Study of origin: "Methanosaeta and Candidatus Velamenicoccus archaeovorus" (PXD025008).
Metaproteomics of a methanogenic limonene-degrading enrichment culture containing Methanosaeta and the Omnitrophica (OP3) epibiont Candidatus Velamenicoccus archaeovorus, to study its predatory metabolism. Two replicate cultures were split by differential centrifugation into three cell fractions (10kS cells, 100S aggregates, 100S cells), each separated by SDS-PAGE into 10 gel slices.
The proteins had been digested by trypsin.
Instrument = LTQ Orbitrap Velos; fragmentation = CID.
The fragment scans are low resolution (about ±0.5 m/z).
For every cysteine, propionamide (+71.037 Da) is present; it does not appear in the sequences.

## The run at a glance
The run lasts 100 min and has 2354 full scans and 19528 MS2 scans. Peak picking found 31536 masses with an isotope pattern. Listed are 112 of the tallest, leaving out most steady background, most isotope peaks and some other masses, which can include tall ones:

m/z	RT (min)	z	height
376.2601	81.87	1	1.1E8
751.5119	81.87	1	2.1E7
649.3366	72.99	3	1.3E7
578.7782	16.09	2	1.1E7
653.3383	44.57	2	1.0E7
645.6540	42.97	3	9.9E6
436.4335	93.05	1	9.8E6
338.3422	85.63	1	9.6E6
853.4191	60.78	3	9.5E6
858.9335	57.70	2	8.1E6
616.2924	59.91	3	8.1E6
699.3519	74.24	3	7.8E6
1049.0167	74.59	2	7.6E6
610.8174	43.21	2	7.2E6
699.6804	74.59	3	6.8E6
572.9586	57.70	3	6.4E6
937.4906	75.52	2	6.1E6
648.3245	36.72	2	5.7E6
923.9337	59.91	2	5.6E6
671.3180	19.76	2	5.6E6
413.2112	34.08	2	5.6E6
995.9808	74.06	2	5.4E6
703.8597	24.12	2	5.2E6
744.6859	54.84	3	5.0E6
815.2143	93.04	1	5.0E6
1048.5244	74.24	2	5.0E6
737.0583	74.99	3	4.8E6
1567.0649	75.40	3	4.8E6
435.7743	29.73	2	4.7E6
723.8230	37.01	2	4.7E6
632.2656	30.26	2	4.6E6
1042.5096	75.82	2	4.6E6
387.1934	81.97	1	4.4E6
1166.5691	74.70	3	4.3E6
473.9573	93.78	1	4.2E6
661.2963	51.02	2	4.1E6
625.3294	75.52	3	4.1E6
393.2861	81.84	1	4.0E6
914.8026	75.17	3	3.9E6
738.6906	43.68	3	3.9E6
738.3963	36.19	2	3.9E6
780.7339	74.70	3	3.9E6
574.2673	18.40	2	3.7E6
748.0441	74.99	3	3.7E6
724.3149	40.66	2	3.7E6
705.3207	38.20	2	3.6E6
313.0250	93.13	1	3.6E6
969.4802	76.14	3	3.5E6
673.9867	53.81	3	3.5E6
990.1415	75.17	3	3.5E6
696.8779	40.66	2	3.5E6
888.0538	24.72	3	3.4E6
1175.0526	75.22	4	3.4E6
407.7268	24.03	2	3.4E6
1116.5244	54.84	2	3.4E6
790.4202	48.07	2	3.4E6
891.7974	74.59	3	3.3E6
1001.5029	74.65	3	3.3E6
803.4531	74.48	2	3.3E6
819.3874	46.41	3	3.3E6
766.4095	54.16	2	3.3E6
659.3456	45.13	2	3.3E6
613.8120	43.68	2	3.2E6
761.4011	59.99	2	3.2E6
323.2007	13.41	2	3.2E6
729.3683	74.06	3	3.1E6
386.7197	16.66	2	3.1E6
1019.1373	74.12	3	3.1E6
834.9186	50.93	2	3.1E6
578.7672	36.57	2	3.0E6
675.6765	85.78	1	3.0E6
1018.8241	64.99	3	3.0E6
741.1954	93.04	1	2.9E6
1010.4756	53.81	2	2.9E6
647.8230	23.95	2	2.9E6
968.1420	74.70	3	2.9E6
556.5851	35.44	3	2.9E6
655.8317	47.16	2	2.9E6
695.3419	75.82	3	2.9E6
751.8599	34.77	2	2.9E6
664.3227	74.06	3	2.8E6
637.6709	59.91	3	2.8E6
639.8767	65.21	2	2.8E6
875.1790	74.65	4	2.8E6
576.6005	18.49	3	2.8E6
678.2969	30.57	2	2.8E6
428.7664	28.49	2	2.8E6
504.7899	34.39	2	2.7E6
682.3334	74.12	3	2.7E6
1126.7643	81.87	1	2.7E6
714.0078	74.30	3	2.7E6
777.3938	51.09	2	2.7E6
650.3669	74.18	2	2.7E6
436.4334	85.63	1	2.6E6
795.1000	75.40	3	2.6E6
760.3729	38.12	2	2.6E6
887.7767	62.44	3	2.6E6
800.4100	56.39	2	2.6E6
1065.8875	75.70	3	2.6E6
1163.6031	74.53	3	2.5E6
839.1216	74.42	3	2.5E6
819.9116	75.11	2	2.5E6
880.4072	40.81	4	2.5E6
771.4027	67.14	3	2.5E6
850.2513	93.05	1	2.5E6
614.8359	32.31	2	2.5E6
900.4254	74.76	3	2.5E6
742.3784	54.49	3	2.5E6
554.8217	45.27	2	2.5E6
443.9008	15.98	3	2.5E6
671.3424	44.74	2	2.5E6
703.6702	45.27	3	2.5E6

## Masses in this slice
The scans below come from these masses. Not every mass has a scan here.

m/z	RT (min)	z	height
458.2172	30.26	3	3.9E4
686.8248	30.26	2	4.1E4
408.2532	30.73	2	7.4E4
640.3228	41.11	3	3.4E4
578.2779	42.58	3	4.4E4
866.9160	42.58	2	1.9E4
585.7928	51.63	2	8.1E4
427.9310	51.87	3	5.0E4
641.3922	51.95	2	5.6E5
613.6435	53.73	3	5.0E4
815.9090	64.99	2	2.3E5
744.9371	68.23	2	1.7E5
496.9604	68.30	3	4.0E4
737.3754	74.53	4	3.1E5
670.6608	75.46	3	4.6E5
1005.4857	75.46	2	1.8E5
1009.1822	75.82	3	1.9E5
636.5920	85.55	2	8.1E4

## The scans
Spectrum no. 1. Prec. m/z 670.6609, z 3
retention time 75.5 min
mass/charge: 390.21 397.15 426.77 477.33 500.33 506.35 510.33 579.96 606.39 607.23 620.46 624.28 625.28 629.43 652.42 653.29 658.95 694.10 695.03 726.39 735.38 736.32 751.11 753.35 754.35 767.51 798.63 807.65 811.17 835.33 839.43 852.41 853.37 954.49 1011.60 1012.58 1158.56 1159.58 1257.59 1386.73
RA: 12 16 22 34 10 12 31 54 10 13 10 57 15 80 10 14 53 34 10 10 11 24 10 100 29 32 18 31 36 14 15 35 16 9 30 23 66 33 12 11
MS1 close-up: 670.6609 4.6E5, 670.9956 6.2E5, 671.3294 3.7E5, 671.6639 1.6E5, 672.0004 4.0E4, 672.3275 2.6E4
Interpreted peaks: 390.21 = y3, 397.15 = b4, 426.77 = y7 2+, 477.33 = y4, 500.33 = y8 2+, 506.35 = b10 2+, 510.33 = b5, 579.96 = b11 2+, 607.23 = y5-NH3, 620.46 = b12-H2O 2+, 624.28 = y5, 625.28 = y5 M+1, 629.43 = b12 2+, 694.10 = b13 2+, 726.39 = b7, 735.38 = y6-H2O, 736.32 = y6-NH3, 751.11 = y13 2+, 753.35 = y6, 754.35 = y6 M+1, 767.51 = b14 2+, 798.63 = y14-H2O 2+, 807.65 = y14 2+, 811.17 = b15 2+, 835.33 = y7-NH3, 839.43 = b8, 852.41 = y7, 853.37 = y7 M+1, 954.49 = b9, 1011.60 = b10, 1012.58 = b10 M+1, 1158.56 = b11, 1159.58 = b11 M+1, 1257.59 = b12, 1386.73 = b13
Peptide matches:
1. DPAIISEIDGFVEFSENK: 0.99

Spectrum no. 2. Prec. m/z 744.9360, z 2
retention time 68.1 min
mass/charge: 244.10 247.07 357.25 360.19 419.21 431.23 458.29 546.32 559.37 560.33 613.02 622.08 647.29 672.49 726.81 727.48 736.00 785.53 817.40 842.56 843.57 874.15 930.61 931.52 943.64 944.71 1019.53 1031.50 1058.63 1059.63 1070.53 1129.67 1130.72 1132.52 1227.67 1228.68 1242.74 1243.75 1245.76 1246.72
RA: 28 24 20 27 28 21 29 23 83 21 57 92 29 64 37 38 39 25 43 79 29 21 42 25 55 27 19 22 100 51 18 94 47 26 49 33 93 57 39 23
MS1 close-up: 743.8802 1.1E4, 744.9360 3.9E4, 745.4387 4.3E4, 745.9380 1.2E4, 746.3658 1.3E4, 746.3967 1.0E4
Interpreted peaks: 244.10 = y2, 247.07 = b2, 357.25 = y3, 360.19 = b3, 431.23 = b4, 458.29 = y4, 546.32 = b5, 559.37 = y5, 560.33 = y5 M+1, 622.08 = y12 2+, 647.29 = b6, 672.49 = y6, 736.00 = precursor-H2O 2+, 785.53 = y7, 817.40 = b8, 842.56 = y8, 843.57 = y8 M+1, 930.61 = b9, 931.52 = b9 M+1, 943.64 = y9, 944.71 = y9 M+1, 1031.50 = b10, 1058.63 = y10, 1059.63 = y10 M+1, 1129.67 = y11, 1130.72 = y11 M+1, 1132.52 = b11, 1242.74 = y12, 1243.75 = y12 M+1, 1245.76 = b12, 1246.72 = b12 M+1
Peptide matches:
1. FVLADTGLLTTLPK: 0.99

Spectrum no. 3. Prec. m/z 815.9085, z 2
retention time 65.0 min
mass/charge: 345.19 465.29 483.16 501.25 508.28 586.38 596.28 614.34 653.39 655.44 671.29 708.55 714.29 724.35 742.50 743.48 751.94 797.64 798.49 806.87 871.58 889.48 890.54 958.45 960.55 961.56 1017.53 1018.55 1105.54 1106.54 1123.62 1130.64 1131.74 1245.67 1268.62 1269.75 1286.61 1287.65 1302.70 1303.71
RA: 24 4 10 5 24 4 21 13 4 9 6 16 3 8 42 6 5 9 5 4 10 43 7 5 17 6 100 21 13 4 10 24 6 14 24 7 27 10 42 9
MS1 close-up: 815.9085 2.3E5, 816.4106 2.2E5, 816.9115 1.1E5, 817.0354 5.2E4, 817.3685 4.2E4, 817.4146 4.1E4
Interpreted peaks: 345.19 = y3, 483.16 = b6-H2O, 501.25 = b6, 508.28 = y4, 586.38 = a7, 596.28 = b7-H2O, 614.34 = b7, 653.39 = b8-H2O, 655.44 = y5, 671.29 = b8, 708.55 = y13 2+, 724.35 = b9-H2O or y6-H2O, 742.50 = y6 or b9, 751.94 = y14 2+, 806.87 = precursor-H2O 2+, 871.58 = b10-H2O or y7-H2O, 889.48 = y7 or b10, 958.45 = b11-H2O, 960.55 = y8, 961.56 = y8 M+1, 1017.53 = y9, 1018.55 = y9 M+1, 1105.54 = b12-H2O, 1106.54 = b12-H2O M+1, 1123.62 = b12, 1130.64 = y10, 1131.74 = y10 M+1, 1245.67 = y11, 1268.62 = b13-H2O, 1269.75 = b13-H2O M+1, 1286.61 = b13, 1287.65 = b13 M+1, 1302.70 = y12, 1303.71 = y12 M+1
Peptide matches:
1. AGSIGDIGAFSFYPTK: 0.99

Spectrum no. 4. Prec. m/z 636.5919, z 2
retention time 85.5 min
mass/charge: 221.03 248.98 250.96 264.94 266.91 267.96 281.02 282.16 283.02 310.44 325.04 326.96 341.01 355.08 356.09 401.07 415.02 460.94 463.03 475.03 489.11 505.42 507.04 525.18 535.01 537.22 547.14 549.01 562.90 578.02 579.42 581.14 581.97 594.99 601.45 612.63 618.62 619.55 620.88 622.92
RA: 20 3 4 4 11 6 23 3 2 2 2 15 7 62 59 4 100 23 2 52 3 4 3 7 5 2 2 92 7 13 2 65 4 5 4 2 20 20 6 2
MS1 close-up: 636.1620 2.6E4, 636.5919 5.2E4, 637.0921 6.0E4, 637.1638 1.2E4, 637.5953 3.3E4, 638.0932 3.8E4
Interpreted peaks: none
Peptide matches: no peptide assigned

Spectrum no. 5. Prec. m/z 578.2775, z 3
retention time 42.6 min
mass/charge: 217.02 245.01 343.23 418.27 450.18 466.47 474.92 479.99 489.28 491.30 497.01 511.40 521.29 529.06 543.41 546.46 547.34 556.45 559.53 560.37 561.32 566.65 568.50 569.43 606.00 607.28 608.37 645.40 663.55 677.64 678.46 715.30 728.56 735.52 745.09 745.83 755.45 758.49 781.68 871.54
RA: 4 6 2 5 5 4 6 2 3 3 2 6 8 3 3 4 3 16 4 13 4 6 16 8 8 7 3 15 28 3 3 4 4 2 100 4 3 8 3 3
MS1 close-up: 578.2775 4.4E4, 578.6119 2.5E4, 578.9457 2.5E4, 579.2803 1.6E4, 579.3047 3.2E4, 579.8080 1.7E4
Interpreted peaks: 217.02 = a2, 245.01 = b2, 418.27 = y7 2+, 474.92 = y8 2+, 556.45 = y9 2+, 606.00 = y10 2+, 663.55 = y11 2+, 745.09 = y12 2+
Peptide matches:
1. DEYDVYLGSQPYKR: 0.99

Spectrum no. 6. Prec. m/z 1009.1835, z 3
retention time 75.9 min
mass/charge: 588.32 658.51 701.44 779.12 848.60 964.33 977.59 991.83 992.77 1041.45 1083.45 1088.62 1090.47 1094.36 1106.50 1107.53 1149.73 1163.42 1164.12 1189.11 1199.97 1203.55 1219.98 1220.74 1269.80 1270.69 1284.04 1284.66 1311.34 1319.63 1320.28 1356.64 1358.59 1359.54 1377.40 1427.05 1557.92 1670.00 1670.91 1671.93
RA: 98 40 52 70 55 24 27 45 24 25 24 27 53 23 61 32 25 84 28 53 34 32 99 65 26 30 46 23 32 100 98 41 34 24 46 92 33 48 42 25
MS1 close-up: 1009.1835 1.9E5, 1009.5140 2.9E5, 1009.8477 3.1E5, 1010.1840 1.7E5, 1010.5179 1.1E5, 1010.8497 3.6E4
Interpreted peaks: 588.32 = y5, 701.44 = y6, 779.12 = b13 2+, 848.60 = y7, 977.59 = y8, 1083.45 = y18 2+, 1088.62 = y9-H2O, 1106.50 = y9, 1107.53 = y9 M+1, 1163.42 = b19 2+, 1189.11 = y20 2+, 1219.98 = b20 2+, 1269.80 = y10, 1284.04 = b21 2+, 1319.63 = b22 2+, 1356.64 = y11, 1670.00 = b14, 1670.91 = b14 M+1
Peptide matches:
1. EIYPM[Oxidation]PNLLDLQLLSYEEFLQADVR: 0.90

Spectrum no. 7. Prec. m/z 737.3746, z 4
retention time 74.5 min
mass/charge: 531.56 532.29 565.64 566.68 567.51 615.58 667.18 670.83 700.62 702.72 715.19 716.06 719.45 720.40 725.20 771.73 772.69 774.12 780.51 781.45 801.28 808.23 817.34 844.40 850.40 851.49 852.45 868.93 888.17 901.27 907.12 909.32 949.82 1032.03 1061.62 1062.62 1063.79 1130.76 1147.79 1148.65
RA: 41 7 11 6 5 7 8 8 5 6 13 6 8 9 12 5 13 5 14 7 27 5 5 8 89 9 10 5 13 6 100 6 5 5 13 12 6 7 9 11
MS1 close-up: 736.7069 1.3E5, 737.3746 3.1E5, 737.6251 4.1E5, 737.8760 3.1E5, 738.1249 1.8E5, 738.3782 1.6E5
Interpreted peaks: 615.58 = y11 2+, 670.83 = y19 3+, 700.62 = y13 2+, 725.20 = y20 3+, 772.69 = y15 2+, 801.28 = y22 3+, 808.23 = y16 2+, 850.40 = y23 3+ or b16-H2O 2+, 888.17 = y24 3+, 907.12 = y25 3+, 1130.76 = y10
Peptide matches:
1. DLGLFDIYHEEAGSGLVFYHPAGAVLR: 0.90

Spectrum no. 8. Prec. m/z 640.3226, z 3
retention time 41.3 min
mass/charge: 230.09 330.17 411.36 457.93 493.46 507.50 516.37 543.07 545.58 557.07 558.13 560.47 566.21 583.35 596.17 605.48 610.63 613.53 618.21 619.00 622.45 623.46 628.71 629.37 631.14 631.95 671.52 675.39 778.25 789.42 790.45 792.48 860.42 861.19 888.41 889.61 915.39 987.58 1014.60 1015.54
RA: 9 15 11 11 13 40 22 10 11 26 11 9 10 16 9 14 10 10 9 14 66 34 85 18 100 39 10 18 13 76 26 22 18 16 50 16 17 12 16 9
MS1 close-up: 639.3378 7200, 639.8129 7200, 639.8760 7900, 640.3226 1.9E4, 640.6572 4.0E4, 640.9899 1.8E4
Interpreted peaks: 507.50 = b9-H2O 2+, 516.37 = b9 2+ or a5, 560.47 = y6, 566.21 = b10 2+, 671.52 = b12-H2O 2+, 675.39 = y7, 789.42 = y8, 790.45 = y8 M+1, 860.42 = y16 2+, 888.41 = y9, 889.61 = y9 M+1, 915.39 = b8-NH3, 987.58 = y10
Peptide matches:
1. QATDKEMQVVNDTAAGLK: 0.99

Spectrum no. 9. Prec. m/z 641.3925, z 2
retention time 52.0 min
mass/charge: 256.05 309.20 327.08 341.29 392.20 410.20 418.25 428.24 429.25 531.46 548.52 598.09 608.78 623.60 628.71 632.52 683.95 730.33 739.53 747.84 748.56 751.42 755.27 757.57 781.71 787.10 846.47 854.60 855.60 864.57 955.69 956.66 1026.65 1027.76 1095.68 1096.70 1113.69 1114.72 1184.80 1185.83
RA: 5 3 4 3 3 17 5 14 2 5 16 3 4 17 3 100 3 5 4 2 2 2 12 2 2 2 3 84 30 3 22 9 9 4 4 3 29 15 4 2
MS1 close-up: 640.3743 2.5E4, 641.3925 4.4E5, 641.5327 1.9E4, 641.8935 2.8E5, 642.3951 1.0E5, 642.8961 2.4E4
Interpreted peaks: 256.05 = b3, 309.20 = b4-H2O, 327.08 = b4, 410.20 = b5-H2O, 418.25 = y4, 428.24 = b5, 429.25 = b5 M+1, 531.46 = y5, 548.52 = y11-H2O 2+, 632.52 = precursor-H2O 2+, 739.53 = y7-H2O, 751.42 = b8, 757.57 = y7, 846.47 = b9-H2O, 854.60 = y8, 855.60 = y8 M+1, 864.57 = b9, 955.69 = y9, 956.66 = y9 M+1, 1026.65 = y10, 1027.76 = y10 M+1, 1095.68 = y11-H2O, 1113.69 = y11, 1114.72 = y11 M+1, 1184.80 = y12, 1185.83 = y12 M+1
Peptide matches:
1. PASATPLLLGITK: 0.99

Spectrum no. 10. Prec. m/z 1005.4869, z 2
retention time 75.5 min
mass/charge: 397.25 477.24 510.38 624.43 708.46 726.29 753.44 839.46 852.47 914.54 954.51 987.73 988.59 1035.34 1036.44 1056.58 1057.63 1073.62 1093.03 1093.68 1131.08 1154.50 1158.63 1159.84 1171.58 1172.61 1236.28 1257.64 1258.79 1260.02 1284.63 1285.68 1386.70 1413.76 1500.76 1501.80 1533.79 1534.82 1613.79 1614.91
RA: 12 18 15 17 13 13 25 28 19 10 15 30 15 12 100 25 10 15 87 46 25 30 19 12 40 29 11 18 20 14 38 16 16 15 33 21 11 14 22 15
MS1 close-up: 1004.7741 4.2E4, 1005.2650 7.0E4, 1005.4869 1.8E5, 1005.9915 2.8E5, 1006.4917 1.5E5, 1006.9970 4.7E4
Same neutral mass as scan 1, at another charge and at about the same time. Shared peaks include that scan's b9, b11, b12, b13, y4, y5, y6 and y7.
Interpreted peaks: 397.25 = b4, 477.24 = y4, 510.38 = b5, 624.43 = y5, 708.46 = b7-H2O, 726.29 = b7, 753.44 = y6, 839.46 = b8, 852.47 = y7, 954.51 = b9, 1056.58 = y9, 1057.63 = y9 M+1, 1154.50 = y10-NH3, 1158.63 = b11, 1171.58 = y10, 1172.61 = y10 M+1, 1257.64 = b12, 1284.63 = y11, 1285.68 = y11 M+1, 1386.70 = b13, 1413.76 = y12, 1500.76 = y13, 1501.80 = y13 M+1, 1533.79 = b14, 1613.79 = y14, 1614.91 = y14 M+1
Peptide matches:
1. DPAIISEIDGFVEFSENK: 0.99

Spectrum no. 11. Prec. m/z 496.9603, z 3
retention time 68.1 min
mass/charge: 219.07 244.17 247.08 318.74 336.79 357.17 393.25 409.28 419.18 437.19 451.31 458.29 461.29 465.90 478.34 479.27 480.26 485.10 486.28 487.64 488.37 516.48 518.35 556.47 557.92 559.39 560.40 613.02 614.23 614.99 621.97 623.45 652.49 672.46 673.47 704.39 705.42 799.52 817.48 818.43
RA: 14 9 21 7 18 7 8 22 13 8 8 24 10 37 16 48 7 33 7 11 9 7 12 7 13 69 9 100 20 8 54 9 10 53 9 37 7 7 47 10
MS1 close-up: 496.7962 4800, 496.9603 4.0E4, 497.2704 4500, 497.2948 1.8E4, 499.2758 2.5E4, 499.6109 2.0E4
Same neutral mass as scan 2, at another charge and at about the same time. Recurring here: that scan's b2, b8, y2, y3, y4, y5, y6 and y12 2+.
Interpreted peaks: 244.17 = y2, 247.08 = b2, 336.79 = y6 2+, 357.17 = y3, 393.25 = y7 2+, 409.28 = b8 2+, 458.29 = y4, 465.90 = b9 2+, 516.48 = b10 2+, 518.35 = a5, 556.47 = y11-H2O 2+, 557.92 = b11-H2O 2+, 559.39 = y5, 560.40 = y5 M+1, 613.02 = y12-H2O 2+, 621.97 = y12 2+, 623.45 = b12 2+, 672.46 = y6, 673.47 = y6 M+1, 704.39 = b7, 705.42 = b7 M+1, 799.52 = b8-H2O, 817.48 = b8, 818.43 = b8 M+1
Peptide matches:
1. FVLADTGLLTTLPK: 0.99

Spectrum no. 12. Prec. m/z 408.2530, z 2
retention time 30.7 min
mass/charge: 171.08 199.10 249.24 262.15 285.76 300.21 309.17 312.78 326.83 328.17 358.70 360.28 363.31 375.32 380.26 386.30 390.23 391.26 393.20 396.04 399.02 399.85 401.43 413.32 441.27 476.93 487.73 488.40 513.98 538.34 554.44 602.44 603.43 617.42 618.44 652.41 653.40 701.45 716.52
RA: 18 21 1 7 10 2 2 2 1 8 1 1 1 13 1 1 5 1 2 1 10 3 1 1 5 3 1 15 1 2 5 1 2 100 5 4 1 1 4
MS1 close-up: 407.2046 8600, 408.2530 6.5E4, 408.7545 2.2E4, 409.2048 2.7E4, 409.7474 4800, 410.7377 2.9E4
Interpreted peaks: 171.08 = a2, 199.10 = b2, 262.15 = y2, 328.17 = b3, 375.32 = y3, 399.02 = precursor-H2O 2+, 441.27 = b4, 488.40 = y4, 554.44 = b5, 617.42 = y5, 618.44 = y5 M+1, 716.52 = y6
Peptide matches:
1. VVEILSR: 0.98

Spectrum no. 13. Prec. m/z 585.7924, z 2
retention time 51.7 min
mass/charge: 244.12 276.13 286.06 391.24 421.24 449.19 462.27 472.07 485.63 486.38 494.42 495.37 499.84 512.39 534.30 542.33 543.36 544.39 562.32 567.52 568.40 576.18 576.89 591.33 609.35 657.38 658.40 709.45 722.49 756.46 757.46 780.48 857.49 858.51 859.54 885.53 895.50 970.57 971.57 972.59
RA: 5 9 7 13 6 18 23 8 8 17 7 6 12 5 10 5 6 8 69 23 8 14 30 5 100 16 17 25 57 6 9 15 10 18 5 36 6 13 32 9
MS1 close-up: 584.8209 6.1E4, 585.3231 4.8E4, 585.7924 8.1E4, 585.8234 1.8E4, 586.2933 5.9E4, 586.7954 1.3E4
Interpreted peaks: 276.13 = y2, 286.06 = b3, 391.24 = y3, 421.24 = a4, 449.19 = b4, 462.27 = y4, 499.84 = y8 2+, 534.30 = a5, 544.39 = b5-H2O, 562.32 = b5, 576.89 = precursor-H2O 2+, 591.33 = y5-H2O, 609.35 = y5, 709.45 = b6, 722.49 = y6, 780.48 = b7, 885.53 = y7, 895.50 = b8
Peptide matches:
1. GDIYIFADTR: 0.99

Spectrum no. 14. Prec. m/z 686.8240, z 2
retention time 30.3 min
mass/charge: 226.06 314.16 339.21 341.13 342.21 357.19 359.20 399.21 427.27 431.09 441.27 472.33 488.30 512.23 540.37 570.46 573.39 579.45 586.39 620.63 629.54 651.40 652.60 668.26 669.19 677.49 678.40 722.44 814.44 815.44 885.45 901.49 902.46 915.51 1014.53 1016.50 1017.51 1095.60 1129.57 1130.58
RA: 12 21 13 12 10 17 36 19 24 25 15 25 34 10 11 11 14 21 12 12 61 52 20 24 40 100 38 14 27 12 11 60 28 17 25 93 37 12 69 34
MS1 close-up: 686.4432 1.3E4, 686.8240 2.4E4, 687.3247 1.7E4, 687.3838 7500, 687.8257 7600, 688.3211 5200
Interpreted peaks: 339.21 = b3-H2O, 357.19 = b3, 359.20 = y3, 472.33 = b4, 488.30 = y4, 629.54 = y10 2+, 651.40 = y5, 677.49 = precursor-H2O 2+, 722.44 = b6, 814.44 = y6, 815.44 = y6 M+1, 885.45 = b7, 901.49 = y7, 902.46 = y7 M+1, 1014.53 = b8, 1016.50 = y8, 1017.51 = y8 M+1, 1129.57 = y9, 1130.58 = y9 M+1
Peptide matches:
1. DKLDSYYEPSR: 0.99

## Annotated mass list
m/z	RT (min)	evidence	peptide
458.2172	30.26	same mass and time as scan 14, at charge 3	DKLDSYYEPSR
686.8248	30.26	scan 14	DKLDSYYEPSR
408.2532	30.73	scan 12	VVEILSR
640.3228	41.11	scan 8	QATDKEMQVVNDTAAGLK
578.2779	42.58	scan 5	DEYDVYLGSQPYKR
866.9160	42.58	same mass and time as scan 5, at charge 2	DEYDVYLGSQPYKR
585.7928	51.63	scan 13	GDIYIFADTR
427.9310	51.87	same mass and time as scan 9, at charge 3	PASATPLLLGITK
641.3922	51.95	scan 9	PASATPLLLGITK
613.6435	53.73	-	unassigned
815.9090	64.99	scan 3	AGSIGDIGAFSFYPTK
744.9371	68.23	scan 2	FVLADTGLLTTLPK
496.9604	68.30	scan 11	FVLADTGLLTTLPK
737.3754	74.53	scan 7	DLGLFDIYHEEAGSGLVFYHPAGAVLR
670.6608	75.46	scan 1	DPAIISEIDGFVEFSENK
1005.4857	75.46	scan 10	DPAIISEIDGFVEFSENK
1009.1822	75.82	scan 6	EIYPM[Oxidation]PNLLDLQLLSYEEFLQADVR
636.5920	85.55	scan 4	unassigned